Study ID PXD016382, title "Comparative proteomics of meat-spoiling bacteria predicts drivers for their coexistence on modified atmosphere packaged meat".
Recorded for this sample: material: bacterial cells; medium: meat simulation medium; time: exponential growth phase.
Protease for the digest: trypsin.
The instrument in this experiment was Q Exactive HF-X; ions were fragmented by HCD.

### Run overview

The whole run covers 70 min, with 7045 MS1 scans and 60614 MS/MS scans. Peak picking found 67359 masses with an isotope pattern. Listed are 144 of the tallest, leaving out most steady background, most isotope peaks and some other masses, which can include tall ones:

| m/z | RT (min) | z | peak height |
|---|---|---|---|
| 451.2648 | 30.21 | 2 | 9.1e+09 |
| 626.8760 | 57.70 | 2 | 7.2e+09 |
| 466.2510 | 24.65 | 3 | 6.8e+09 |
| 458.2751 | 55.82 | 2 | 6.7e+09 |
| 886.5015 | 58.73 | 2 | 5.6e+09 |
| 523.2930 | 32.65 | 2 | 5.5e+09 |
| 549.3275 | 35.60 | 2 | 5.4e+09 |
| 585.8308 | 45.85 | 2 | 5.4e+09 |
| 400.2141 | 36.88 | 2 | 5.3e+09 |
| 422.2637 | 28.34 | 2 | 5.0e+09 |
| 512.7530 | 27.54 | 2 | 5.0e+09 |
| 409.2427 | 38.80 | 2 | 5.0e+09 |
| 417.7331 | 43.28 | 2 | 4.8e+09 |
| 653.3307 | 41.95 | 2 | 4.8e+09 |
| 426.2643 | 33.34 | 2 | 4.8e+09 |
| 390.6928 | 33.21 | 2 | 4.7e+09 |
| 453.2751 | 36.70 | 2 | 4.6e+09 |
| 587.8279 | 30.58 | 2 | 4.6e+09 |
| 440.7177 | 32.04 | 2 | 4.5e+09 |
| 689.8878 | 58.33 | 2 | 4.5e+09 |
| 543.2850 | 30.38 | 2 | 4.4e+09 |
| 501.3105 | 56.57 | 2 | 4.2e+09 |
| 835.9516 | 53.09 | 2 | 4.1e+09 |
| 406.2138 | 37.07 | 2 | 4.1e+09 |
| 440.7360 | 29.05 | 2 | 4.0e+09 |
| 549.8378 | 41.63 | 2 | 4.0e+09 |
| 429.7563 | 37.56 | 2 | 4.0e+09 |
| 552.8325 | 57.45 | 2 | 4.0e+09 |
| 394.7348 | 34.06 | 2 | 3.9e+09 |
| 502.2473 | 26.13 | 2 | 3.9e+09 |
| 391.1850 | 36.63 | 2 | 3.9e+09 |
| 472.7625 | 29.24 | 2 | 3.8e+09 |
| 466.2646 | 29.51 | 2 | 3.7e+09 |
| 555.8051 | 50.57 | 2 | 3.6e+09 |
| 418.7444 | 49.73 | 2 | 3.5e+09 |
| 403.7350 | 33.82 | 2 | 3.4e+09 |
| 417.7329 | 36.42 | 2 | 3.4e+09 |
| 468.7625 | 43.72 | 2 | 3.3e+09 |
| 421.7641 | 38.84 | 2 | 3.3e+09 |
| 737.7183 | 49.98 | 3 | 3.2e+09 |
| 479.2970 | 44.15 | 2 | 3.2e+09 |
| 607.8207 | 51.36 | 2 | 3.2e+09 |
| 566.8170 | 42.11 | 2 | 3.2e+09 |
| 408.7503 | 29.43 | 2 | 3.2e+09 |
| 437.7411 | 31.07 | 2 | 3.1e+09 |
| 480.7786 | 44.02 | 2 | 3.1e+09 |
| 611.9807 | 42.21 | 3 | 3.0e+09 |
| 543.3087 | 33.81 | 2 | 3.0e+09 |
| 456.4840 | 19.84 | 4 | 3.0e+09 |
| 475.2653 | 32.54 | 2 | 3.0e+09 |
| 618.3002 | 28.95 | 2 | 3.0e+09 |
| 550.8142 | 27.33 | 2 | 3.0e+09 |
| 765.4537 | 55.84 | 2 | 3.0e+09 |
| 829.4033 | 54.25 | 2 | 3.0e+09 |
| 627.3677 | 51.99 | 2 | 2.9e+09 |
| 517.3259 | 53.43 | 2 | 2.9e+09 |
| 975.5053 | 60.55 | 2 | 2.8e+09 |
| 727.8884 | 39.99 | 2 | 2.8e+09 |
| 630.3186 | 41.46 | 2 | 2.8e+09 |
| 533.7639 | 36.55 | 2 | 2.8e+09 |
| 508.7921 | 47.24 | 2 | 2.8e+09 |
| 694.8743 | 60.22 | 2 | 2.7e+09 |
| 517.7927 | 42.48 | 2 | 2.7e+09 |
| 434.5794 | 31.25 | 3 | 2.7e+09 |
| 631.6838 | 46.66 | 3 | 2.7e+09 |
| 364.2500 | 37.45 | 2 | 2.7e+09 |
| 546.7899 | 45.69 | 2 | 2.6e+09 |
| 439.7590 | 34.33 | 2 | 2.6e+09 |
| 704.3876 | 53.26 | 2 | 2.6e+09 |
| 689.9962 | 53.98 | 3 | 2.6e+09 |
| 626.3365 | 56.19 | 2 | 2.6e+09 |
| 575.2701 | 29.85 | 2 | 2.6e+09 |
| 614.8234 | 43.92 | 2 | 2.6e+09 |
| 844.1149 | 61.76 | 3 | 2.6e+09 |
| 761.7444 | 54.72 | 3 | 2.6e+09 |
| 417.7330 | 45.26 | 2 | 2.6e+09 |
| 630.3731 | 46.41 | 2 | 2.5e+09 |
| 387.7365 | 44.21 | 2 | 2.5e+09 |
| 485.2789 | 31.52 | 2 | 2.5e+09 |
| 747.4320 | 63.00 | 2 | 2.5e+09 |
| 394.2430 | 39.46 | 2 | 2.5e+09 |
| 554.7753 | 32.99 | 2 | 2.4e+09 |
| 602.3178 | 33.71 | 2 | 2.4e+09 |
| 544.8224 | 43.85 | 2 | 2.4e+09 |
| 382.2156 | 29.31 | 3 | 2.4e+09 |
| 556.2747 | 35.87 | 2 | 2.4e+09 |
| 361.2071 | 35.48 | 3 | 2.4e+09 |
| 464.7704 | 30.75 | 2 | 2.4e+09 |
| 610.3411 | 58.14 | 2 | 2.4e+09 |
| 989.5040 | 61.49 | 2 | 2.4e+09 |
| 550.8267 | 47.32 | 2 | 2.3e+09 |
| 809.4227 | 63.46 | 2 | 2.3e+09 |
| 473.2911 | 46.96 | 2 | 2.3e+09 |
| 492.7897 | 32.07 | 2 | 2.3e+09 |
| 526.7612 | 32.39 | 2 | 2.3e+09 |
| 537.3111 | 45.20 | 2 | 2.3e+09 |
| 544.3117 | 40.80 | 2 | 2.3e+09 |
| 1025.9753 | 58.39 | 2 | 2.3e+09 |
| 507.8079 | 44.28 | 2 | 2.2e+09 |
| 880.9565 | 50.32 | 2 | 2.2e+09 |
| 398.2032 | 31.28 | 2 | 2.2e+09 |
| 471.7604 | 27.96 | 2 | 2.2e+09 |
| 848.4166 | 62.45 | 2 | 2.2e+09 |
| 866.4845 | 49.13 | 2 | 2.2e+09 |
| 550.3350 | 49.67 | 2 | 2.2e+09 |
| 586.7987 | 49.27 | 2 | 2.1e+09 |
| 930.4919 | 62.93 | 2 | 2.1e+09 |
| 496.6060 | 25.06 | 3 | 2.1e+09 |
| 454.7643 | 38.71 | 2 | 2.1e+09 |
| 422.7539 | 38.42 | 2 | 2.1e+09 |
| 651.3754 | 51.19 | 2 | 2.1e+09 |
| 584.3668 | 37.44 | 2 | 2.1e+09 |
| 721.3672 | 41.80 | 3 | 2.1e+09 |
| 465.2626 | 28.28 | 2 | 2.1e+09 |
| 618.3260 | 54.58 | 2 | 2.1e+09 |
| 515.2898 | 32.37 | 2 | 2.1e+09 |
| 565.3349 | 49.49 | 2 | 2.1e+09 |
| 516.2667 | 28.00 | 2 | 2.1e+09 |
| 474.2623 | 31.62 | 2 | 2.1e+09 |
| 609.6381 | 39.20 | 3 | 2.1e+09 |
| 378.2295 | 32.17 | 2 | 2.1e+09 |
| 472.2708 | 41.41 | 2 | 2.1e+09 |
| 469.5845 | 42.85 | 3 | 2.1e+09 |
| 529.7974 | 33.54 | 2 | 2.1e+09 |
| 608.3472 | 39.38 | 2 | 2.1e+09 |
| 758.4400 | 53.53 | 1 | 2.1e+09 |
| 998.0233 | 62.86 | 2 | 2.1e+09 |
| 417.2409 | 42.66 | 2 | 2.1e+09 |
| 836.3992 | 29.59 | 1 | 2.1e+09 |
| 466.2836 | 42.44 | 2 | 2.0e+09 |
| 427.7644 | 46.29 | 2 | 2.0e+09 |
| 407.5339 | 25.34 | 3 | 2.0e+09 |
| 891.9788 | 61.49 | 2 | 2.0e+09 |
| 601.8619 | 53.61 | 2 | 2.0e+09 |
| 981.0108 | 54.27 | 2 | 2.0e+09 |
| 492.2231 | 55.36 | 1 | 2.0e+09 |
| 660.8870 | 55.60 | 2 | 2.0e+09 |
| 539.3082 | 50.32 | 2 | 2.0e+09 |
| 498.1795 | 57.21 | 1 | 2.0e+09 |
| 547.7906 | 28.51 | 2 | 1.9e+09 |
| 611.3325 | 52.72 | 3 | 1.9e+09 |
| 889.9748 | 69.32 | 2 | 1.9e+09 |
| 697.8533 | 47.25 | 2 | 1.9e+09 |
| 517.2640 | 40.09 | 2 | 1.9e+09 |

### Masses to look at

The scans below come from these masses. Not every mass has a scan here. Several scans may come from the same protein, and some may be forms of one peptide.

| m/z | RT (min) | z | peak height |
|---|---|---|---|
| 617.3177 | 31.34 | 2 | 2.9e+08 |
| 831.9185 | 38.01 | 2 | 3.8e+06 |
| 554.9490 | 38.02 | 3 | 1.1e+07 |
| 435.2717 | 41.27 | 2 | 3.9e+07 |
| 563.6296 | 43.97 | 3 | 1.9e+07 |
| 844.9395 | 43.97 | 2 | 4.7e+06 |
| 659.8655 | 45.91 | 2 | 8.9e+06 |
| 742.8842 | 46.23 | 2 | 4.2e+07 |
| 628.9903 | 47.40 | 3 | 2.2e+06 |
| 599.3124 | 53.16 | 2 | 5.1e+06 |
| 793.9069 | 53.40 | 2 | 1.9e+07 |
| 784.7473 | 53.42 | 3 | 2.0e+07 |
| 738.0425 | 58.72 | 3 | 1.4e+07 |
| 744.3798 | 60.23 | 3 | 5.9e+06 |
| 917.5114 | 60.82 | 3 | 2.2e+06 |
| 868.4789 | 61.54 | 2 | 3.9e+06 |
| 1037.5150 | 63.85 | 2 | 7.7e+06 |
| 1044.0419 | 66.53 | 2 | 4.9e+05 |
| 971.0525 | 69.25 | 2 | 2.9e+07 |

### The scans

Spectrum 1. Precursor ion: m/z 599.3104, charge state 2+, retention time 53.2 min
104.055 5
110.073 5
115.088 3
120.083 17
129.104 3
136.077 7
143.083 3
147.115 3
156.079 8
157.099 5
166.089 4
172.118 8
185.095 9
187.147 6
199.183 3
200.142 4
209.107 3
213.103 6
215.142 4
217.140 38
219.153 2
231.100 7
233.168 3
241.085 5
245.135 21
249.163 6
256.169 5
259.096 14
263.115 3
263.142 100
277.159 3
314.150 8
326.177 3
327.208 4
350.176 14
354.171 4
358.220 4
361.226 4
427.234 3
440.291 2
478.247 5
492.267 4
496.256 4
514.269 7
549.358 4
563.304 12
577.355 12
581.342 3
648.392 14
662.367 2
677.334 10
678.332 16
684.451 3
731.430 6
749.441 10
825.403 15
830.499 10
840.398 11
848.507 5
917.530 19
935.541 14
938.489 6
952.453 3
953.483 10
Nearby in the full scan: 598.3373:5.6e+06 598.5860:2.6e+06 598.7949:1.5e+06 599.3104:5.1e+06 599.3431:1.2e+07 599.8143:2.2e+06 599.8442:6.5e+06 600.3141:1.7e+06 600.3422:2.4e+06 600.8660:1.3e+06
Best hit: MIIYYSLTGH
Confidence in the match: 0.99
Matched peaks:
104.055 5 imm M
110.073 5 imm H
115.088 3 ?
120.083 17 ?
129.104 3 ?
136.077 7 imm Y
143.083 3 ?
147.115 3 ?
156.079 8 y1+
157.099 5 ?
166.089 4 ?
172.118 8 ?
185.095 9 ?
187.147 6 ?
199.183 3 ?
200.142 4 ?
209.107 3 ?
213.103 6 y2+
215.142 4 ?
217.140 38 a2+
219.153 2 ?
231.100 7 ?
233.168 3 ?
241.085 5 ?
245.135 21 b2+
249.163 6 ?
256.169 5 ?
259.096 14 ?
263.115 3 ?
263.142 100 ?
277.159 3 ?
314.150 8 y3+
326.177 3 ?
327.208 4 ?
350.176 14 ?
354.171 4 ?
358.220 4 b3+
361.226 4 ?
427.234 3 y4+
440.291 2 ?
478.247 5 ?
492.267 4 ?
496.256 4 y5-H2O+
514.269 7 y5+
549.358 4 ?
563.304 12 ?
577.355 12 ?
581.342 3 ?
648.392 14 ?
662.367 2 ?
677.334 10 y6+
678.332 16 ?
684.451 3 ?
731.430 6 ?
749.441 10 ?
825.403 15 ?
830.499 10 ?
840.398 11 y7+
848.507 5 ?
917.530 19 ?
935.541 14 ?
938.489 6 ?
952.453 3 ?
953.483 10 y8+

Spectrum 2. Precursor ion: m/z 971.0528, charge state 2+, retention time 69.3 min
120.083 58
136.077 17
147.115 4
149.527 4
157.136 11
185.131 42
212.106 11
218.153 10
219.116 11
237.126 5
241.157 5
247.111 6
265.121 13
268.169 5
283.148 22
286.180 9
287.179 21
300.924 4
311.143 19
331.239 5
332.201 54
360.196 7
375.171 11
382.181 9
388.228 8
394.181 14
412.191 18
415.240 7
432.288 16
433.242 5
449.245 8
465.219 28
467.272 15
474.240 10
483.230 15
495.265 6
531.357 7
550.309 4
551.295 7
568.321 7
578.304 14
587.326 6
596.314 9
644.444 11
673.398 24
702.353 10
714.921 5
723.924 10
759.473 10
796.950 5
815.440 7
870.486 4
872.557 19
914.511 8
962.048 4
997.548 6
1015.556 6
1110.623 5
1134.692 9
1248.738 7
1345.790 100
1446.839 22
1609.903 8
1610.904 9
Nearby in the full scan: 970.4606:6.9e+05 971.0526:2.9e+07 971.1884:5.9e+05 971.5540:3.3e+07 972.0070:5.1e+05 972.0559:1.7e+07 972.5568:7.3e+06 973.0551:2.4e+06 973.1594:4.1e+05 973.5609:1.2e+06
Best hit: IAFYTPNYVLDLVTLAK
Confidence in the match: 0.99
Matched peaks:
120.083 58 imm F
136.077 17 imm Y
147.115 4 y1+
149.527 4 ?
157.136 11 a2+
185.131 42 b2+
212.106 11 internal-PN
218.153 10 y2+
219.116 11 internal-AF
237.126 5 internal-YT-CO
241.157 5 ?
247.111 6 internal-YT-H2O
265.121 13 internal-YT
268.169 5 internal-TLA-H2O
283.148 22 internal-FY-CO
286.180 9 internal-TLA
287.179 21 ?
300.924 4 ?
311.143 19 internal-FY
331.239 5 y3+
332.201 54 b3+
360.196 7 ?
375.171 11 internal-PNY
382.181 9 internal-AFY
388.228 8 ?
394.181 14 internal-FYT-H2O
412.191 18 internal-FYT
415.240 7 ?
432.288 16 y4+
433.242 5 ?
449.245 8 ?
465.219 28 ?
467.272 15 a4+
474.240 10 internal-PNYV
483.230 15 internal-AFYT
495.265 6 b4+
531.357 7 y5+
550.309 4 ?
551.295 7 ?
568.321 7 a5+
578.304 14 b5-H2O+
587.326 6 internal-PNYVL
596.314 9 b5+
644.444 11 y6+
673.398 24 y12++
702.353 10 internal-PNYVLD
714.921 5 y13-H2O++
723.924 10 y13++
759.473 10 y7+
796.950 5 y14-NH3++
815.440 7 ?
870.486 4 y15-NH3++
872.557 19 y8+
914.511 8 y16++
962.048 4 precursor-H2O++
997.548 6 ?
1015.556 6 ?
1110.623 5 ?
1134.692 9 y10+
1248.738 7 y11+
1345.790 100 y12+
1446.839 22 y13+
1609.903 8 y14+
1610.904 9 y14+ isotope

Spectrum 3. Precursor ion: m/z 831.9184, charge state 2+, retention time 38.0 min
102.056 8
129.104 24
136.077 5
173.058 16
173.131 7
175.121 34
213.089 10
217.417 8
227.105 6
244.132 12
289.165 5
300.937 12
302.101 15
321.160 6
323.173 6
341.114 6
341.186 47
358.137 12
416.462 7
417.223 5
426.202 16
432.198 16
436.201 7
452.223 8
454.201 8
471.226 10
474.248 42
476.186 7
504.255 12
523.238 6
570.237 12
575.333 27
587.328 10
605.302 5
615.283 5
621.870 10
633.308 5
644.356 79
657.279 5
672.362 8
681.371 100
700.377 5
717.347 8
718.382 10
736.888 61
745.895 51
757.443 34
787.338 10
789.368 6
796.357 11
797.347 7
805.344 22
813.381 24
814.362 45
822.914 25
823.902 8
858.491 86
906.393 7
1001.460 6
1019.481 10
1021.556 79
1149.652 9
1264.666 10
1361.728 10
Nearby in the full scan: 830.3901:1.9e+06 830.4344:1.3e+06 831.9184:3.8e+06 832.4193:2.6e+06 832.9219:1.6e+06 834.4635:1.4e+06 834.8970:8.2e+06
Best hit: GDEPDKYTIGIGQNR
Confidence in the match: 0.99
Matched peaks:
102.056 8 imm E
129.104 24 ?
136.077 5 imm Y
173.058 16 b2+
173.131 7 ?
175.121 34 y1+
213.089 10 internal-PD
217.417 8 ?
227.105 6 internal-EP
244.132 12 internal-DK
289.165 5 y2+
300.937 12 ?
302.101 15 b3+
321.160 6 ?
323.173 6 ?
341.114 6 ?
341.186 47 internal-PDK
358.137 12 ?
416.462 7 ?
417.223 5 y3+
426.202 16 ?
432.198 16 ?
436.201 7 ?
452.223 8 ?
454.201 8 ?
471.226 10 ?
474.248 42 y4+
476.186 7 ?
504.255 12 internal-PDKY
523.238 6 ?
570.237 12 ?
575.333 27 y10++
587.328 10 y5+
605.302 5 internal-PDKYT
615.283 5 ?
621.870 10 ?
633.308 5 ?
644.356 79 y6+
657.279 5 ?
672.362 8 y12-H2O++
681.371 100 y12++
700.377 5 ?
717.347 8 ?
718.382 10 internal-PDKYTI
736.888 61 y13-H2O++
745.895 51 y13++
757.443 34 y7+
787.338 10 b7-H2O+
789.368 6 ?
796.357 11 ?
797.347 7 ?
805.344 22 b7+
813.381 24 ?
814.362 45 ?
822.914 25 precursor-H2O++
823.902 8 ?
858.491 86 y8+
906.393 7 b8+
1001.460 6 b9-H2O+
1019.481 10 b9+
1021.556 79 y9+
1149.652 9 y10+
1264.666 10 y11+
1361.728 10 y12+

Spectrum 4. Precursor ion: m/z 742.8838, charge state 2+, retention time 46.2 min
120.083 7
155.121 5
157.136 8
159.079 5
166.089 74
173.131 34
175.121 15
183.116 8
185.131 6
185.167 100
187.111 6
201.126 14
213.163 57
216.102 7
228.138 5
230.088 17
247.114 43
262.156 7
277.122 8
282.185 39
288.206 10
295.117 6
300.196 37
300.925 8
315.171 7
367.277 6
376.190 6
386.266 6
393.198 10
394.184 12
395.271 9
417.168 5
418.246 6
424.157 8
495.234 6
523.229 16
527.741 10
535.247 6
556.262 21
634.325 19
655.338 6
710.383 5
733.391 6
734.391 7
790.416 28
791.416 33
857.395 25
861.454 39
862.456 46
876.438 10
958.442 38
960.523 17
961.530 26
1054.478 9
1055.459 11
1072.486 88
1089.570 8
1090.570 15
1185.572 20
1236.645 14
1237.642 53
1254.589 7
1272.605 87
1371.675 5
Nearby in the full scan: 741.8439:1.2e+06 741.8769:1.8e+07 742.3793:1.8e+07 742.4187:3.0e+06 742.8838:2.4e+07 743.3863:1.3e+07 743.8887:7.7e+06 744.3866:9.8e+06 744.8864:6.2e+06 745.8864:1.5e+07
Best hit: IVSINTDSVYMSR
Confidence in the match: 0.99
Matched peaks:
120.083 7 ?
155.121 5 ?
157.136 8 ?
159.079 5 ?
166.089 74 ?
173.131 34 internal-SI-CO
175.121 15 y1+
183.116 8 internal-SI-H2O
185.131 6 ?
185.167 100 a2+
187.111 6 internal-VS
201.126 14 internal-SI
213.163 57 b2+
216.102 7 internal-NT
228.138 5 internal-IN
230.088 17 ?
247.114 43 ?
262.156 7 y2+
277.122 8 ?
282.185 39 b3-H2O+
288.206 10 ?
295.117 6 internal-YM
300.196 37 b3+
300.925 8 ?
315.171 7 internal-SIN
367.277 6 ?
376.190 6 ?
386.266 6 ?
393.198 10 y3+
394.184 12 ?
395.271 9 b4-H2O+
417.168 5 ?
418.246 6 ?
424.157 8 ?
495.234 6 ?
523.229 16 ?
527.741 10 y9-H2O++
535.247 6 ?
556.262 21 y4+
634.325 19 ?
655.338 6 y5+
710.383 5 ?
733.391 6 ?
734.391 7 ?
790.416 28 ?
791.416 33 ?
857.395 25 y7+
861.454 39 ?
862.456 46 ?
876.438 10 ?
958.442 38 y8+
960.523 17 ?
961.530 26 ?
1054.478 9 y9-H2O+
1055.459 11 y9-NH3+
1072.486 88 y9+
1089.570 8 ?
1090.570 15 ?
1185.572 20 y10+
1236.645 14 ?
1237.642 53 ?
1254.589 7 y11-H2O+
1272.605 87 y11+
1371.675 5 y12+
Probably co-isolated: VM(ox)FEVAGVSEATAR (2+), giving 247.114 -> b2+, 394.184 -> b3+, 418.246 -> y4+, 523.229 -> b4+, 634.325 -> y6+, 733.391 -> y7+, 790.416 -> y8+, 861.454 -> y9+, 960.523 -> y10+, 1089.570 -> y11+, 1236.645 -> y12+

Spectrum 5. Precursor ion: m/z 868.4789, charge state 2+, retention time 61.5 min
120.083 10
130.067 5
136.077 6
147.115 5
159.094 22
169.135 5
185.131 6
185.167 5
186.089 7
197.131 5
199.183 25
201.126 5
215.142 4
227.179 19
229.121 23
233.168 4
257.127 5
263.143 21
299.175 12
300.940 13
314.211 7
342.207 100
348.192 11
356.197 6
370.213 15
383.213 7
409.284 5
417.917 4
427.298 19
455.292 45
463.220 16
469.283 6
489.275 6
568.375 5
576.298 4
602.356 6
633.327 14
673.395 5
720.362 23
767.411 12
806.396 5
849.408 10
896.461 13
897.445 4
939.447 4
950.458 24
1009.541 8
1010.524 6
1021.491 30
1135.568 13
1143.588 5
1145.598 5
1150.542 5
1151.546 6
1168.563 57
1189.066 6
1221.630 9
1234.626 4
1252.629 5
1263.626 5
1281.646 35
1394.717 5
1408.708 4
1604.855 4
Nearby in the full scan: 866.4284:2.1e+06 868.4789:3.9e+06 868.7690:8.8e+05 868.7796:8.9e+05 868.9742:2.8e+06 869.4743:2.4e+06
Best hit: IDLIIFATESGIDNSK
Confidence in the match: 0.90
Matched peaks:
120.083 10 imm F
130.067 5 ?
136.077 6 ?
147.115 5 y1+
159.094 22 ?
169.135 5 ?
185.131 6 ?
185.167 5 ?
186.089 7 ?
197.131 5 ?
199.183 25 internal-LI-CO
201.126 5 a2+
215.142 4 ?
227.179 19 internal-LI
229.121 23 b2+
233.168 4 ?
257.127 5 ?
263.143 21 ?
299.175 12 ?
300.940 13 ?
314.211 7 a3+
342.207 100 b3+
348.192 11 y3+
356.197 6 ?
370.213 15 ?
383.213 7 ?
409.284 5 ?
417.917 4 ?
427.298 19 a4+
455.292 45 b4+
463.220 16 y4+
469.283 6 ?
489.275 6 ?
568.375 5 b5+
576.298 4 ?
602.356 6 ?
633.327 14 y6+
673.395 5 ?
720.362 23 y7+
767.411 12 ?
806.396 5 ?
849.408 10 y8+
896.461 13 ?
897.445 4 ?
939.447 4 ?
950.458 24 y9+
1009.541 8 ?
1010.524 6 ?
1021.491 30 y10+
1135.568 13 ?
1143.588 5 ?
1145.598 5 ?
1150.542 5 y11-H2O+
1151.546 6 y11-NH3+
1168.563 57 y11+
1189.066 6 ?
1221.630 9 ?
1234.626 4 ?
1252.629 5 ?
1263.626 5 ?
1281.646 35 y12+
1394.717 5 ?
1408.708 4 ?
1604.855 4 ?

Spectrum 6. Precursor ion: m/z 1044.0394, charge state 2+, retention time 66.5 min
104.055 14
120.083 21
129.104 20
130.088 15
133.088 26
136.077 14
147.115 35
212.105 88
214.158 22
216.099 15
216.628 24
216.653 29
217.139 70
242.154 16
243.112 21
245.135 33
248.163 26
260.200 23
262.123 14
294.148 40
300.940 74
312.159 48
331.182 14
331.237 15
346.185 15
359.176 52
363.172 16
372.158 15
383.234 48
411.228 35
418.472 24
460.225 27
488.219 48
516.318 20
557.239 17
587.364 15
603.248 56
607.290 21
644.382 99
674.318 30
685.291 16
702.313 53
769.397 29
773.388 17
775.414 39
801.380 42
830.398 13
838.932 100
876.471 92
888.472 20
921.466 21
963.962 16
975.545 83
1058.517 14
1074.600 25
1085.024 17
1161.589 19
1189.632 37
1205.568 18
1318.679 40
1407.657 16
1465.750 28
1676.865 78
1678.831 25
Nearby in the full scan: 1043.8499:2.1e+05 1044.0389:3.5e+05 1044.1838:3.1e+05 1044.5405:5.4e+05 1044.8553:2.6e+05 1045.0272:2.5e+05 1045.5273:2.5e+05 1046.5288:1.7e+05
Best hit: (pyro)-QTVVPNFEDVVTMGANAAIK
Confidence in the match: 0.99
Matched peaks:
104.055 14 imm M
120.083 21 imm F
129.104 20 y1-H2O+
130.088 15 y1-NH3+
133.088 26 ?
136.077 14 ?
147.115 35 y1+
212.105 88 internal-PN
214.158 22 ?
216.099 15 ?
216.628 24 ?
216.653 29 ?
217.139 70 ?
242.154 16 ?
243.112 21 internal-GAN
245.135 33 ?
248.163 26 ?
260.200 23 y2+
262.123 14 internal-NF
294.148 40 b3-H2O+
300.940 74 ?
312.159 48 b3+
331.182 14 ?
331.237 15 y3+
346.185 15 ?
359.176 52 internal-PNF
363.172 16 ?
372.158 15 ?
383.234 48 a4+
411.228 35 b4+
418.472 24 ?
460.225 27 ?
488.219 48 internal-PNFE
516.318 20 y5+
557.239 17 ?
587.364 15 y6+
603.248 56 internal-PNFED
607.290 21 ?
644.382 99 y7+
674.318 30 ?
685.291 16 ?
702.313 53 internal-PNFEDV
769.397 29 b7+
773.388 17 ?
775.414 39 y8+
801.380 42 ?
830.398 13 ?
838.932 100 y16++
876.471 92 y9+
888.472 20 y17++
921.466 21 ?
963.962 16 ?
975.545 83 y10+
1058.517 14 ?
1074.600 25 y11+
1085.024 17 ?
1161.589 19 ?
1189.632 37 y12+
1205.568 18 ?
1318.679 40 y13+
1407.657 16 ?
1465.750 28 y14+
1676.865 78 y16+
1678.831 25 ?

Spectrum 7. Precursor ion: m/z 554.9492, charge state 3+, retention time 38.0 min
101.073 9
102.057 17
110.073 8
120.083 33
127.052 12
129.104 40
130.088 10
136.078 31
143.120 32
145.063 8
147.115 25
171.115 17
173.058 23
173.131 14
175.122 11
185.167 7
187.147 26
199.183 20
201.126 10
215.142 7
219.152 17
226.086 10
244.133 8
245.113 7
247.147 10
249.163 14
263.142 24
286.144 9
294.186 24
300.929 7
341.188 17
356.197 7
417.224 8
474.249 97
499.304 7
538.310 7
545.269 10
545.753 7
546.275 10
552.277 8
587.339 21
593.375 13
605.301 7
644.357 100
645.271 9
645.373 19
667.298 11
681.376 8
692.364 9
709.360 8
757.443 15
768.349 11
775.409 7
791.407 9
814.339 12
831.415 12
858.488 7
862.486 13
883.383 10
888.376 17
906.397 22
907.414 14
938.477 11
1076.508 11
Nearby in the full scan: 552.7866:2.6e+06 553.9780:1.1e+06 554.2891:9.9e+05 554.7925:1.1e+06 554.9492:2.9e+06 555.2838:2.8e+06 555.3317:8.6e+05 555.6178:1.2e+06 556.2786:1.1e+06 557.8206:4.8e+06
The same neutral mass as scan 3, in a different charge state and at about the same time. Shared peaks include that scan's y1+, y3+, y4+, y5+, y6+, y7+, y8+ and y12++.
Best hit: GDEPDKYTIGIGQNR
Confidence in the match: 0.99
Matched peaks:
101.073 9 imm Q
102.057 17 imm E
110.073 8 ?
120.083 33 ?
127.052 12 ?
129.104 40 ?
130.088 10 ?
136.078 31 imm Y
143.120 32 ?
145.063 8 a2+
147.115 25 ?
171.115 17 ?
173.058 23 b2+
173.131 14 ?
175.122 11 y1+
185.167 7 ?
187.147 26 ?
199.183 20 ?
201.126 10 ?
215.142 7 ?
219.152 17 ?
226.086 10 ?
244.133 8 ?
245.113 7 ?
247.147 10 ?
249.163 14 ?
263.142 24 ?
286.144 9 ?
294.186 24 ?
300.929 7 ?
341.188 17 internal-PDK
356.197 7 internal-GIGQ
417.224 8 y3+
474.249 97 y4+
499.304 7 ?
538.310 7 ?
545.269 10 ?
545.753 7 ?
546.275 10 ?
552.277 8 ?
587.339 21 y5+
593.375 13 ?
605.301 7 internal-PDKYT
644.357 100 y6+
645.271 9 ?
645.373 19 ?
667.298 11 ?
681.376 8 y12++
692.364 9 ?
709.360 8 ?
757.443 15 y7+
768.349 11 ?
775.409 7 ?
791.407 9 ?
814.339 12 ?
831.415 12 ?
858.488 7 y8+
862.486 13 ?
883.383 10 ?
888.376 17 ?
906.397 22 b8+
907.414 14 ?
938.477 11 ?
1076.508 11 b10+

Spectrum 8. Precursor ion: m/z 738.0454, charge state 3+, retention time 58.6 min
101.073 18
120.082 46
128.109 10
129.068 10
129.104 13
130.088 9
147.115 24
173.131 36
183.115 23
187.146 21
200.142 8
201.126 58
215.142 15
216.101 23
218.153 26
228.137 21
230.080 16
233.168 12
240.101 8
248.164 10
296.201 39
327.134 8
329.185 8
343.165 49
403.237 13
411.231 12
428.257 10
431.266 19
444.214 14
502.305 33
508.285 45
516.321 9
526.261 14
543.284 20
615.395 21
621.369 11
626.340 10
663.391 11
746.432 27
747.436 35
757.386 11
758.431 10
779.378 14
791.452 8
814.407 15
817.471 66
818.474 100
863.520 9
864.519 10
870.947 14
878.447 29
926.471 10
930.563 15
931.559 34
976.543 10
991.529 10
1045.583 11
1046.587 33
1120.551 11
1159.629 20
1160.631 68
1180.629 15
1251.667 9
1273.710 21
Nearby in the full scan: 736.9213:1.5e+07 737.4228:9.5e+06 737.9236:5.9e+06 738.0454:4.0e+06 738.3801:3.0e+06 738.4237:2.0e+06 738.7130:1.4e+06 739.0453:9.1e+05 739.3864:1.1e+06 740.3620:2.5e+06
Best hit: TNQQLNDFAGFAFHLPYTK
Confidence in the match: 0.99
Matched peaks:
101.073 18 imm Q
120.082 46 imm F
128.109 10 ?
129.068 10 ?
129.104 13 y1-H2O+
130.088 9 y1-NH3+
147.115 24 y1+
173.131 36 ?
183.115 23 ?
187.146 21 ?
200.142 8 ?
201.126 58 ?
215.142 15 ?
216.101 23 b2+
218.153 26 ?
228.137 21 ?
230.080 16 ?
233.168 12 ?
240.101 8 ?
248.164 10 y2+
296.201 39 ?
327.134 8 b3-NH3+
329.185 8 ?
343.165 49 internal-LND
403.237 13 ?
411.231 12 y3+
428.257 10 ?
431.266 19 ?
444.214 14 ?
502.305 33 ?
508.285 45 y4+
516.321 9 ?
526.261 14 ?
543.284 20 ?
615.395 21 ?
621.369 11 y5+
626.340 10 y11++
663.391 11 ?
746.432 27 ?
747.436 35 ?
757.386 11 y13++
758.431 10 y6+
779.378 14 ?
791.452 8 ?
814.407 15 y14++
817.471 66 ?
818.474 100 ?
863.520 9 ?
864.519 10 ?
870.947 14 y15++
878.447 29 ?
926.471 10 y16-NH3++
930.563 15 ?
931.559 34 ?
976.543 10 y8+
991.529 10 ?
1045.583 11 ?
1046.587 33 ?
1120.551 11 ?
1159.629 20 ?
1160.631 68 ?
1180.629 15 y10+
1251.667 9 y11+
1273.710 21 ?
Probably co-isolated: VTINDIAMIANVAK (2+), giving 201.126 -> b2+, 218.153 -> y2+, 428.257 -> b4+, 431.266 -> y4+, 502.305 -> y5+, 543.284 -> b5+, 615.395 -> y6+, 746.432 -> y7+, 817.471 -> y8+, 930.563 -> y9+, 1045.583 -> y10+, 1159.629 -> y11+

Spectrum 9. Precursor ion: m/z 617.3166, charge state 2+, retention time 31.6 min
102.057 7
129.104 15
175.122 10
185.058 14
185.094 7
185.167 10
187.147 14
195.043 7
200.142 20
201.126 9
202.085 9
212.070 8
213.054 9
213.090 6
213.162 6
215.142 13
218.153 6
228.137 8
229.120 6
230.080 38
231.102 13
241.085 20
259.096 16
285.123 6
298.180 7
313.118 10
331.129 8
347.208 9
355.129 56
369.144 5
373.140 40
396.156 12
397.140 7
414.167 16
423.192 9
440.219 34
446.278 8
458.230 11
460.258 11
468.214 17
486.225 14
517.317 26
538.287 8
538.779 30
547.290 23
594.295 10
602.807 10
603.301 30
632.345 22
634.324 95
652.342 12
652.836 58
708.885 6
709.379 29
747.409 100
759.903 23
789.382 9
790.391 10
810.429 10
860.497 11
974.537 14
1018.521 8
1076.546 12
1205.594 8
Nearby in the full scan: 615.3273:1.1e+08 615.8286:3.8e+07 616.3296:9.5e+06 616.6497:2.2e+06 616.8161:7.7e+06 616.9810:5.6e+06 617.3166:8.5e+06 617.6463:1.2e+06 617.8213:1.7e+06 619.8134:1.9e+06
Best hit: EENIISSGGQAK as its M+1 isotope
Confidence in the match: 0.99
Matched peaks:
102.057 7 a1+
129.104 15 y1-H2O+
175.122 10 ?
185.058 14 ?
185.094 7 ?
185.167 10 ?
187.147 14 ?
195.043 7 ?
200.142 20 y2-H2O+
201.126 9 y2-NH3+
202.085 9 internal-SGG
212.070 8 ?
213.054 9 ?
213.090 6 ?
213.162 6 ?
215.142 13 ?
218.153 6 y2+
228.137 8 internal-NI
229.120 6 ?
230.080 38 ?
231.102 13 a2+
241.085 20 b2-H2O+
259.096 16 b2+
285.123 6 ?
298.180 7 ?
313.118 10 ?
331.129 8 ?
347.208 9 ?
355.129 56 b3-H2O+
369.144 5 ?
373.140 40 b3+
396.156 12 ?
397.140 7 ?
414.167 16 ?
423.192 9 ?
440.219 34 ?
446.278 8 ?
458.230 11 a4+
460.258 11 y5+
468.214 17 b4-H2O+
486.225 14 b4+
517.317 26 ?
538.287 8 ?
538.779 30 ?
547.290 23 y6+
594.295 10 ?
602.807 10 ?
603.301 30 ?
632.345 22 ?
634.324 95 y7+
652.342 12 ?
652.836 58 ?
708.885 6 ?
709.379 29 ?
747.409 100 y8+
759.903 23 ?
789.382 9 ?
790.391 10 ?
810.429 10 ?
860.497 11 y9+
974.537 14 y10+
1018.521 8 ?
1076.546 12 ?
1205.594 8 ?

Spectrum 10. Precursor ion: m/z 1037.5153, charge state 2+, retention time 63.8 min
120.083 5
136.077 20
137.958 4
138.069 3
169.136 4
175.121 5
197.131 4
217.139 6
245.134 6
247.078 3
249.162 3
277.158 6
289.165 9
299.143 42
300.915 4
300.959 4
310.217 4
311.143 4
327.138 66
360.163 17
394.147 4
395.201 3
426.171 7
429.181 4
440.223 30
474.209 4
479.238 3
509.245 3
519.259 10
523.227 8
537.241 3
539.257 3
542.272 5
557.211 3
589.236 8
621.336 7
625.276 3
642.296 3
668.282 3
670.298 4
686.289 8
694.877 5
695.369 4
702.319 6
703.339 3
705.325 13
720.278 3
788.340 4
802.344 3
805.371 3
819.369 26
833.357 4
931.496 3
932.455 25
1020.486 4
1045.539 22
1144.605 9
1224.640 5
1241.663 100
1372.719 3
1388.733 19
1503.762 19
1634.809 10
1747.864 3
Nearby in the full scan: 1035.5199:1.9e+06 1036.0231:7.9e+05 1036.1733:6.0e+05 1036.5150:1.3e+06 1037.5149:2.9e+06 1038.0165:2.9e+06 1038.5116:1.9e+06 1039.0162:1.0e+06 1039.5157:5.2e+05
Best hit: YYLMDFPVLLNGETENR
Confidence in the match: 0.99
Matched peaks:
120.083 5 imm F
136.077 20 imm Y
137.958 4 ?
138.069 3 ?
169.136 4 internal-PV-CO
175.121 5 y1+
197.131 4 internal-PV
217.139 6 internal-LM-CO
245.134 6 internal-LM
247.078 3 internal-MD
249.162 3 internal-YL-CO
277.158 6 internal-YL
289.165 9 y2+
299.143 42 a2+
300.915 4 ?
300.959 4 ?
310.217 4 internal-PVL
311.143 4 ?
327.138 66 b2+
360.163 17 internal-LMD
394.147 4 internal-MDF
395.201 3 ?
426.171 7 ?
429.181 4 ?
440.223 30 b3+
474.209 4 ?
479.238 3 ?
509.245 3 ?
519.259 10 y4+
523.227 8 internal-YLMD
537.241 3 ?
539.257 3 ?
542.272 5 ?
557.211 3 ?
589.236 8 ?
621.336 7 y11++
625.276 3 ?
642.296 3 ?
668.282 3 b5-H2O+
670.298 4 ?
686.289 8 b5+
694.877 5 y12++
695.369 4 ?
702.319 6 ?
703.339 3 ?
705.325 13 y6+
720.278 3 ?
788.340 4 ?
802.344 3 y7-NH3+
805.371 3 a6+
819.369 26 y7+
833.357 4 b6+
931.496 3 ?
932.455 25 y8+
1020.486 4 ?
1045.539 22 y9+
1144.605 9 y10+
1224.640 5 y11-NH3+
1241.663 100 y11+
1372.719 3 ?
1388.733 19 y12+
1503.762 19 y13+
1634.809 10 y14+
1747.864 3 ?

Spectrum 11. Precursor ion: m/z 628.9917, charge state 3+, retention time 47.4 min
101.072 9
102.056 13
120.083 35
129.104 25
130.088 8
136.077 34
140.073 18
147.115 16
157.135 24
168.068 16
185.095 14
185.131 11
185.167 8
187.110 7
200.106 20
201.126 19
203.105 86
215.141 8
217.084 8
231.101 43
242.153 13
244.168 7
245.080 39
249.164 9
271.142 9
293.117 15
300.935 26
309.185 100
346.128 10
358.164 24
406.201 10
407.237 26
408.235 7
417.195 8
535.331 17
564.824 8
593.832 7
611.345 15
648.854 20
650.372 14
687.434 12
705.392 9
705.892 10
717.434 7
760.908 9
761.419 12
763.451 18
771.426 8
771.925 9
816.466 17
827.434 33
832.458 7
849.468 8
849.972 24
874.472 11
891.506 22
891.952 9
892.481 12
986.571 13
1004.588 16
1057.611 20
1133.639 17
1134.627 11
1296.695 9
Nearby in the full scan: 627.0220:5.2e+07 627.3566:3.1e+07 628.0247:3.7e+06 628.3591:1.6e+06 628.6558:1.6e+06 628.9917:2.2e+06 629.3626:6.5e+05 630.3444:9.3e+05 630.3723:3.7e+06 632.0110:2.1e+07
Best hit: TEDELYEIQLDKPYK as its M+1 isotope
Confidence in the match: 0.99
Matched peaks:
101.072 9 imm Q
102.056 13 imm E
120.083 35 ?
129.104 25 y1-H2O+
130.088 8 y1-NH3+
136.077 34 imm Y
140.073 18 ?
147.115 16 y1+
157.135 24 ?
168.068 16 ?
185.095 14 ?
185.131 11 ?
185.167 8 ?
187.110 7 ?
200.106 20 ?
201.126 19 ?
203.105 86 a2+
215.141 8 ?
217.084 8 ?
231.101 43 b2+
242.153 13 ?
244.168 7 ?
245.080 39 ?
249.164 9 ?
271.142 9 ?
293.117 15 ?
300.935 26 ?
309.185 100 ?
346.128 10 b3+
358.164 24 internal-DEL
406.201 10 internal-ELY
407.237 26 y3+
408.235 7 ?
417.195 8 ?
535.331 17 y4+
564.824 8 ?
593.832 7 ?
611.345 15 ?
648.854 20 y10++
650.372 14 ?
687.434 12 ?
705.392 9 y11++
705.892 10 y11++ isotope
717.434 7 ?
760.908 9 y12-H2O++
761.419 12 y12-NH3++
763.451 18 y6+
771.426 8 ?
771.925 9 ?
816.466 17 ?
827.434 33 y13++
832.458 7 ?
849.468 8 ?
849.972 24 ?
874.472 11 y7-NH3+
891.506 22 y7+
891.952 9 y14++
892.481 12 ?
986.571 13 y8-H2O+
1004.588 16 y8+
1057.611 20 ?
1133.639 17 y9+
1134.627 11 ?
1296.695 9 y10+

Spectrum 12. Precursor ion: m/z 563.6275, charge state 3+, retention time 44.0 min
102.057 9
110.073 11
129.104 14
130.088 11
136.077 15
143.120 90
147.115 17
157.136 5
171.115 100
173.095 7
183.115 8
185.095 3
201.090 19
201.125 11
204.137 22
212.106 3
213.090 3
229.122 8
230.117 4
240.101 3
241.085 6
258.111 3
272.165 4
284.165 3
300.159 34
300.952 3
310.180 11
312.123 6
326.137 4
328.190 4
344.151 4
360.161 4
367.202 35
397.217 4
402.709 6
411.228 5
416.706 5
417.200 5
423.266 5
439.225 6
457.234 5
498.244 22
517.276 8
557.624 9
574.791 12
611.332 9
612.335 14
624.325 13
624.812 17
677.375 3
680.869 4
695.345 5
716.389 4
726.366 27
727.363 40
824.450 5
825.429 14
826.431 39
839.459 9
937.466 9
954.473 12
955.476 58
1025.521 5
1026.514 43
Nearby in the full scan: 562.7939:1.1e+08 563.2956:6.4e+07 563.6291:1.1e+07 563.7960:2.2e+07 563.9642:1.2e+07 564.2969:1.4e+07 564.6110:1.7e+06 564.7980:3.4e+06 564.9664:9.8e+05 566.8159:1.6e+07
Best hit: QEALVDGHLSTDIYK
Confidence in the match: 0.99
Matched peaks:
102.057 9 imm E
110.073 11 imm H
129.104 14 y1-H2O+
130.088 11 y1-NH3+
136.077 15 imm Y
143.120 90 ?
147.115 17 y1+
157.136 5 ?
171.115 100 ?
173.095 7 ?
183.115 8 ?
185.095 3 ?
201.090 19 ?
201.125 11 ?
204.137 22 ?
212.106 3 ?
213.090 3 ?
229.122 8 ?
230.117 4 a2+
240.101 3 b2-H2O+
241.085 6 b2-NH3+
258.111 3 b2+
272.165 4 ?
284.165 3 ?
300.159 34 ?
300.952 3 ?
310.180 11 y2+
312.123 6 b3-NH3+
326.137 4 ?
328.190 4 internal-LVD
344.151 4 ?
360.161 4 ?
367.202 35 ?
397.217 4 ?
402.709 6 ?
411.228 5 y7-H2O++
416.706 5 b8-H2O++
417.200 5 b8-NH3++
423.266 5 y3+
439.225 6 ?
457.234 5 ?
498.244 22 ?
517.276 8 y9++
557.624 9 precursor-H2O+++
574.791 12 y10++
611.332 9 ?
612.335 14 ?
624.325 13 y11++
624.812 17 b12-H2O++
677.375 3 ?
680.869 4 y12++
695.345 5 b7-H2O+
716.389 4 y13++
726.366 27 ?
727.363 40 ?
824.450 5 ?
825.429 14 ?
826.431 39 ?
839.459 9 y7+
937.466 9 ?
954.473 12 ?
955.476 58 ?
1025.521 5 ?
1026.514 43 ?
Probably co-isolated: VAEVDIMYGK (2+), giving 171.115 -> b2+, 204.137 -> y2+, 300.159 -> b3+, 367.202 -> y3+, 498.244 -> y4+, 611.332 -> y5+, 825.429 -> y7+, 954.473 -> y8+

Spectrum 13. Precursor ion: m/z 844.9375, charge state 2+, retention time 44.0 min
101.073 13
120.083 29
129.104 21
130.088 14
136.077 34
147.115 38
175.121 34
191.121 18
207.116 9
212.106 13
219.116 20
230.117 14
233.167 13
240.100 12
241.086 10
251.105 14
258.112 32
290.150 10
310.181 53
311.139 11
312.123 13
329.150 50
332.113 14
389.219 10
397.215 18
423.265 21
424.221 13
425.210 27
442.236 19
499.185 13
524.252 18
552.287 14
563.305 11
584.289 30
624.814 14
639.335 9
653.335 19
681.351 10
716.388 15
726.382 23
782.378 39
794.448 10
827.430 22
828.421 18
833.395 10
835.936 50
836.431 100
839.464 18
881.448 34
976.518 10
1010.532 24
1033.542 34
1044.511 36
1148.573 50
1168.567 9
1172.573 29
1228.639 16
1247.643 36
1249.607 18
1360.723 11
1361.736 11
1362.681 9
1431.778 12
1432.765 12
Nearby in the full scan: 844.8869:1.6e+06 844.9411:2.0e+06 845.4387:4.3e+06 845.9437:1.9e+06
The same neutral mass as scan 12, in a different charge state and at about the same time. The peaks in common include that scan's b2+, y1+, y2+, y3+, y7+ and y13++.
Best hit: QEALVDGHLSTDIYK
Confidence in the match: 0.99
Matched peaks:
101.073 13 a1+
120.083 29 ?
129.104 21 y1-H2O+
130.088 14 y1-NH3+
136.077 34 imm Y
147.115 38 y1+
175.121 34 ?
191.121 18 ?
207.116 9 ?
212.106 13 ?
219.116 20 ?
230.117 14 a2+
233.167 13 ?
240.100 12 b2-H2O+
241.086 10 b2-NH3+
251.105 14 ?
258.112 32 b2+
290.150 10 ?
310.181 53 y2+
311.139 11 b3-H2O+
312.123 13 b3-NH3+
329.150 50 b3+
332.113 14 ?
389.219 10 ?
397.215 18 ?
423.265 21 y3+
424.221 13 b4-H2O+
425.210 27 b4-NH3+
442.236 19 b4+
499.185 13 ?
524.252 18 ?
552.287 14 ?
563.305 11 ?
584.289 30 ?
624.814 14 ?
639.335 9 ?
653.335 19 ?
681.351 10 b13-H2O++
716.388 15 y13++
726.382 23 y6+
782.378 39 ?
794.448 10 ?
827.430 22 ?
828.421 18 ?
833.395 10 b8-NH3+
835.936 50 precursor-H2O++
836.431 100 precursor-NH3++
839.464 18 y7+
881.448 34 ?
976.518 10 y8+
1010.532 24 ?
1033.542 34 y9+
1044.511 36 ?
1148.573 50 y10+
1168.567 9 ?
1172.573 29 ?
1228.639 16 ?
1247.643 36 y11+
1249.607 18 ?
1360.723 11 y12+
1361.736 11 y12+ isotope
1362.681 9 b13-NH3+
1431.778 12 y13+
1432.765 12 ?

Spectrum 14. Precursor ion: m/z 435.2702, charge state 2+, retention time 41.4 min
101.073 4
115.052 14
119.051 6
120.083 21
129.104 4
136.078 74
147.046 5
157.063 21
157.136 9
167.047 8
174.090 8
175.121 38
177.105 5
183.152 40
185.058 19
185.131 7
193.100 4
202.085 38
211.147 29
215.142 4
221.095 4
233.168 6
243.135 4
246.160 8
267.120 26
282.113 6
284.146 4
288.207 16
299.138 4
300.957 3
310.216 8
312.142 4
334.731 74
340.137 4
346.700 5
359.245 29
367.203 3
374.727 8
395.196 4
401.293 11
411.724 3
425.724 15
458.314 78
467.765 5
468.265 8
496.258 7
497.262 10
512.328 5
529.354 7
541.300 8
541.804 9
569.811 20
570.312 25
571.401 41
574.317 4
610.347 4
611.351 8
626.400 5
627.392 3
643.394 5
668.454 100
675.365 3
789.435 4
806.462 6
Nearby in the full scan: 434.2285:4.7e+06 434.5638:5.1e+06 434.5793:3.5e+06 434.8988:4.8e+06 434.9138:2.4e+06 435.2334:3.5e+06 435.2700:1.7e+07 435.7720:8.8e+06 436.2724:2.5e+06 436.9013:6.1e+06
Best hit: SNPLVLAR
Confidence in the match: 0.99
Matched peaks:
101.073 4 ?
115.052 14 ?
119.051 6 ?
120.083 21 ?
129.104 4 ?
136.078 74 ?
147.046 5 ?
157.063 21 ?
157.136 9 internal-LA-CO
167.047 8 ?
174.090 8 a2+
175.121 38 y1+
177.105 5 ?
183.152 40 internal-PL-CO
185.058 19 b2-NH3+
185.131 7 internal-LA
193.100 4 ?
202.085 38 b2+
211.147 29 internal-PL
215.142 4 ?
221.095 4 ?
233.168 6 ?
243.135 4 ?
246.160 8 y2+
267.120 26 ?
282.113 6 b3-NH3+
284.146 4 ?
288.207 16 ?
299.138 4 b3+
300.957 3 ?
310.216 8 internal-PLV
312.142 4 ?
334.731 74 y6++
340.137 4 ?
346.700 5 ?
359.245 29 y3+
367.203 3 ?
374.727 8 ?
395.196 4 b4-NH3+
401.293 11 ?
411.724 3 ?
425.724 15 ?
458.314 78 y4+
467.765 5 ?
468.265 8 ?
496.258 7 ?
497.262 10 ?
512.328 5 ?
529.354 7 ?
541.300 8 ?
541.804 9 ?
569.811 20 ?
570.312 25 ?
571.401 41 y5+
574.317 4 ?
610.347 4 ?
611.351 8 ?
626.400 5 ?
627.392 3 ?
643.394 5 ?
668.454 100 y6+
675.365 3 ?
789.435 4 ?
806.462 6 ?

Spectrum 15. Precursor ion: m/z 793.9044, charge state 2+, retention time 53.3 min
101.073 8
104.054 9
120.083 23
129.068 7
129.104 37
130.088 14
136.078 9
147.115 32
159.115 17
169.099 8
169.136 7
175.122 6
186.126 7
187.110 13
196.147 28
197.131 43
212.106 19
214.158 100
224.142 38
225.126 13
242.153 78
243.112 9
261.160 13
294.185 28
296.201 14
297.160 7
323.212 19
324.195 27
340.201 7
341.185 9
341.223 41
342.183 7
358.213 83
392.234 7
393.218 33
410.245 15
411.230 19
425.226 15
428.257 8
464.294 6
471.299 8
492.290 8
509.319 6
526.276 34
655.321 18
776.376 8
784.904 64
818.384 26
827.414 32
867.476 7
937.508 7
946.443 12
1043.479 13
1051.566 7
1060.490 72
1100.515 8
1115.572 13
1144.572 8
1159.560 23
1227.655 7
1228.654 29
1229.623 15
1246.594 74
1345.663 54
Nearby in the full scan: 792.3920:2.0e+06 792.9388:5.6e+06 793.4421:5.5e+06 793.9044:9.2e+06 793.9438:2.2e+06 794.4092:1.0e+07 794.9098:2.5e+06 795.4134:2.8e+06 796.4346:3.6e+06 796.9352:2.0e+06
Best hit: QLVSVNQYETMFK
Confidence in the match: 0.90
Matched peaks:
101.073 8 a1+
104.054 9 imm M
120.083 23 imm F
129.068 7 ?
129.104 37 y1-H2O+
130.088 14 y1-NH3+
136.078 9 imm Y
147.115 32 y1+
159.115 17 internal-VS-CO
169.099 8 internal-VS-H2O
169.136 7 ?
175.122 6 ?
186.126 7 ?
187.110 13 internal-VS
196.147 28 ?
197.131 43 ?
212.106 19 ?
214.158 100 a2+
224.142 38 b2-H2O+
225.126 13 b2-NH3+
242.153 78 b2+
243.112 9 internal-NQ
261.160 13 ?
294.185 28 y2+
296.201 14 ?
297.160 7 ?
323.212 19 b3-H2O+
324.195 27 b3-NH3+
340.201 7 ?
341.185 9 ?
341.223 41 b3+
342.183 7 internal-VNQ
358.213 83 ?
392.234 7 ?
393.218 33 ?
410.245 15 b4-H2O+
411.230 19 b4-NH3+
425.226 15 y3+
428.257 8 b4+
464.294 6 ?
471.299 8 ?
492.290 8 ?
509.319 6 b5-H2O+
526.276 34 y4+
655.321 18 y5+
776.376 8 ?
784.904 64 precursor-H2O++
818.384 26 y6+
827.414 32 ?
867.476 7 ?
937.508 7 ?
946.443 12 y7+
1043.479 13 ?
1051.566 7 ?
1060.490 72 y8+
1100.515 8 ?
1115.572 13 ?
1144.572 8 b10-H2O+
1159.560 23 y9+
1227.655 7 ?
1228.654 29 ?
1229.623 15 ?
1246.594 74 y10+
1345.663 54 y11+

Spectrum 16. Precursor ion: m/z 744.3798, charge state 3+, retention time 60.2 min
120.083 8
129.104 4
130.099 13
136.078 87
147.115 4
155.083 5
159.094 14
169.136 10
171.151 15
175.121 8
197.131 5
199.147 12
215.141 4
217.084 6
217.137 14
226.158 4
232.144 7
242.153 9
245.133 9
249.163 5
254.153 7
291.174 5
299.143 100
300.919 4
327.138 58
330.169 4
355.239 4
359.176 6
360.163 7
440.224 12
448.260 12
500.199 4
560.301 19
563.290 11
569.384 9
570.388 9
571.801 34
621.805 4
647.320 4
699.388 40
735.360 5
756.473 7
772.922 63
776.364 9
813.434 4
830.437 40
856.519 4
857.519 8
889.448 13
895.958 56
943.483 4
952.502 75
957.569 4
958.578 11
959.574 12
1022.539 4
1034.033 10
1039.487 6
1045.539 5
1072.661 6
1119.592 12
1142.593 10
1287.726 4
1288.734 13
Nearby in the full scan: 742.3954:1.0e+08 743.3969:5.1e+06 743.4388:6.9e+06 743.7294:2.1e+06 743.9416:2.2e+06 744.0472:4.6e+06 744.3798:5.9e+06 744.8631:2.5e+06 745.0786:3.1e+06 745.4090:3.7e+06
Best hit: YYLMDFPVLLNGETENRR as its M+1 isotope
Confidence in the match: 0.90
Matched peaks:
120.083 8 imm F
129.104 4 ?
130.099 13 ?
136.078 87 imm Y
147.115 4 ?
155.083 5 ?
159.094 14 ?
169.136 10 internal-PV-CO
171.151 15 ?
175.121 8 y1+
197.131 5 internal-PV
199.147 12 ?
215.141 4 ?
217.084 6 ?
217.137 14 ?
226.158 4 ?
232.144 7 ?
242.153 9 ?
245.133 9 internal-LM
249.163 5 ?
254.153 7 ?
291.174 5 ?
299.143 100 a2+
300.919 4 ?
327.138 58 b2+
330.169 4 ?
355.239 4 ?
359.176 6 ?
360.163 7 internal-LMD
440.224 12 b3+
448.260 12 ?
500.199 4 ?
560.301 19 ?
563.290 11 ?
569.384 9 ?
570.388 9 ?
571.801 34 ?
621.805 4 ?
647.320 4 ?
699.388 40 y12++
735.360 5 ?
756.473 7 ?
772.922 63 y13++
776.364 9 ?
813.434 4 ?
830.437 40 y14++
856.519 4 ?
857.519 8 ?
889.448 13 ?
895.958 56 y15++
943.483 4 ?
952.502 75 y16++
957.569 4 ?
958.578 11 ?
959.574 12 ?
1022.539 4 ?
1034.033 10 y17++
1039.487 6 ?
1045.539 5 ?
1072.661 6 ?
1119.592 12 ?
1142.593 10 ?
1287.726 4 ?
1288.734 13 ?

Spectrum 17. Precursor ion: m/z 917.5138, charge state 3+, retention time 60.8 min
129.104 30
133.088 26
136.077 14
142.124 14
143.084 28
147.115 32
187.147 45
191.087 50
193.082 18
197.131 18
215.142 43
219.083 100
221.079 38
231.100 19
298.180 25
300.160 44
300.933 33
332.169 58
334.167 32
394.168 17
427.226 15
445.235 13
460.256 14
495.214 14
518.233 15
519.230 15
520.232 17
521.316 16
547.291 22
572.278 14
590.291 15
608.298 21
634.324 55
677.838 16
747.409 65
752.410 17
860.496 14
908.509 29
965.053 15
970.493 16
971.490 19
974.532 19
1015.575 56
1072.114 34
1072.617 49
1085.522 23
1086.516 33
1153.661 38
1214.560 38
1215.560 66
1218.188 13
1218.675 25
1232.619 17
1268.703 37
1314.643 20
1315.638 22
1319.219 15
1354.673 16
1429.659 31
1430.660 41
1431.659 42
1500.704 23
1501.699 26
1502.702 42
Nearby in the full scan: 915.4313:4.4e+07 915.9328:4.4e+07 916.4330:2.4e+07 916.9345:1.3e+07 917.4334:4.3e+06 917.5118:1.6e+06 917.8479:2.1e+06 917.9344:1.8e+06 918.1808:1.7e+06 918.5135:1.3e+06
Best hit: ITTEYITLTQLLKEENIISSGGQAK
Confidence in the match: 0.99
Matched peaks:
129.104 30 y1-H2O+
133.088 26 ?
136.077 14 imm Y
142.124 14 ?
143.084 28 ?
147.115 32 y1+
187.147 45 a2+
191.087 50 ?
193.082 18 ?
197.131 18 b2-H2O+
215.142 43 b2+
219.083 100 ?
221.079 38 ?
231.100 19 ?
298.180 25 b3-H2O+
300.160 44 ?
300.933 33 ?
332.169 58 ?
334.167 32 ?
394.168 17 internal-TEY
427.226 15 b4-H2O+
445.235 13 b4+
460.256 14 y5+
495.214 14 internal-TTEY
518.233 15 ?
519.230 15 ?
520.232 17 ?
521.316 16 ?
547.291 22 y6+
572.278 14 ?
590.291 15 b5-H2O+
608.298 21 b5+
634.324 55 y7+
677.838 16 ?
747.409 65 y8+
752.410 17 ?
860.496 14 y9+
908.509 29 y17++
965.053 15 y18++
970.493 16 ?
971.490 19 ?
974.532 19 y10+
1015.575 56 y19++
1072.114 34 y20++
1072.617 49 y20++ isotope
1085.522 23 ?
1086.516 33 ?
1153.661 38 y21++
1214.560 38 ?
1215.560 66 ?
1218.188 13 ?
1218.675 25 ?
1232.619 17 y12+
1268.703 37 y23++
1314.643 20 ?
1315.638 22 ?
1319.219 15 y24++
1354.673 16 ?
1429.659 31 ?
1430.660 41 ?
1431.659 42 ?
1500.704 23 ?
1501.699 26 ?
1502.702 42 ?

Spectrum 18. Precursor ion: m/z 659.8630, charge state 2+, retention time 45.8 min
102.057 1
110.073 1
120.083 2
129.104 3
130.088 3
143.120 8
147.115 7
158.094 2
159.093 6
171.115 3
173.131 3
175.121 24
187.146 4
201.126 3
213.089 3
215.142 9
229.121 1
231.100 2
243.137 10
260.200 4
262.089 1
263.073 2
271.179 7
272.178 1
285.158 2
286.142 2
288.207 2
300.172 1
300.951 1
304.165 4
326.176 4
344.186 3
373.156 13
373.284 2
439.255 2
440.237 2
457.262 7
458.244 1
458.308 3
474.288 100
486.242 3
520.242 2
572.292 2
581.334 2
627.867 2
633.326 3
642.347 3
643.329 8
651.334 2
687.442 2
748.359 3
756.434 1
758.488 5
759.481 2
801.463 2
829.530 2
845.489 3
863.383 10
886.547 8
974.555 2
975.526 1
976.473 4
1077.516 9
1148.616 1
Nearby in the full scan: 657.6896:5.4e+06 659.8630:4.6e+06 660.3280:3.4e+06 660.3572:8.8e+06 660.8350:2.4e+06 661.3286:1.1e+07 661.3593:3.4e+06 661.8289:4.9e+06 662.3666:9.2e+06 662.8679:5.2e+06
Best hit: unknown

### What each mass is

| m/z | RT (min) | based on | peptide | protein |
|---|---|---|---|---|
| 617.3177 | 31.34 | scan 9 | EENIISSGGQAK as its M+1 isotope | yaaA |
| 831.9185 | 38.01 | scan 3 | GDEPDKYTIGIGQNR | Hydroxymethylglutaryl-CoA synthase (A0A9Q3XSV8) |
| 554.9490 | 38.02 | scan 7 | GDEPDKYTIGIGQNR | Hydroxymethylglutaryl-CoA synthase (A0A9Q3XSV8) |
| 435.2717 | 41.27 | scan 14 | SNPLVLAR | Flavodoxin (A0ABM9V7K1) |
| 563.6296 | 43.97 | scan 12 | QEALVDGHLSTDIYK | Hydroxymethylglutaryl-CoA synthase (A0A9Q3XSV8) |
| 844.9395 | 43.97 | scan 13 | QEALVDGHLSTDIYK | Hydroxymethylglutaryl-CoA synthase (A0A9Q3XSV8) |
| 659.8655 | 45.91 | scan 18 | unlabelled | - |
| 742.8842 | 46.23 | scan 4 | IVSINTDSVYMSR | Hydroxymethylglutaryl-CoA synthase (A0A9Q3XSV8) |
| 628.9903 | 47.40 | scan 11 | TEDELYEIQLDKPYK as its M+1 isotope | Flavodoxin (A0ABM9V7K1) |
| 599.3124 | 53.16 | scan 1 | MIIYYSLTGH | Flavodoxin (A0ABM9V7K1) |
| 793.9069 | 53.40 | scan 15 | QLVSVNQYETMFK | Hydroxymethylglutaryl-CoA synthase (A0A9Q3XSV8) |
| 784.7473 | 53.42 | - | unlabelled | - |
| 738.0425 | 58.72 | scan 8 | TNQQLNDFAGFAFHLPYTK | Hydroxymethylglutaryl-CoA synthase (A0A9Q3XSV8) |
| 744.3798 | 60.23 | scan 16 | YYLMDFPVLLNGETENRR as its M+1 isotope | yaaA |
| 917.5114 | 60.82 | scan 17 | ITTEYITLTQLLKEENIISSGGQAK | yaaA |
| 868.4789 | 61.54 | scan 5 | IDLIIFATESGIDNSK | Hydroxymethylglutaryl-CoA synthase (A0A9Q3XSV8) |
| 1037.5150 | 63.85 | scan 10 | YYLMDFPVLLNGETENR | yaaA |
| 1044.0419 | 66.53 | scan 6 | (pyro)-QTVVPNFEDVVTMGANAAIK | Hydroxymethylglutaryl-CoA synthase (A0A9Q3XSV8) |
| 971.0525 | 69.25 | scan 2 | IAFYTPNYVLDLVTLAK | Hydroxymethylglutaryl-CoA synthase (A0A9Q3XSV8) |

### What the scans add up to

- Scans 1, 11 and 14: 3 peptides of Flavodoxin (C122C_1456, A0ABM9V7K1). These scans cover residues 1-10 and 22-44 of its 132 residues.
- Scans 2, 3, 4, 5, 6, 7, 8, 12, 13 and 15: 8 peptides of Hydroxymethylglutaryl-CoA synthase (KIJ12_04800, A0A9Q3XSV8). These scans cover residues 8-24, 27-61, 71-86, 168-180, 192-206, 220-238 and 340-352 of its 386 residues.
- Scans 9, 10, 16 and 17: 4 peptides of S4 domain-containing protein YaaA (yaaA, A0A9Q3SY88). These scans cover residues 7-49 of its 153 residues.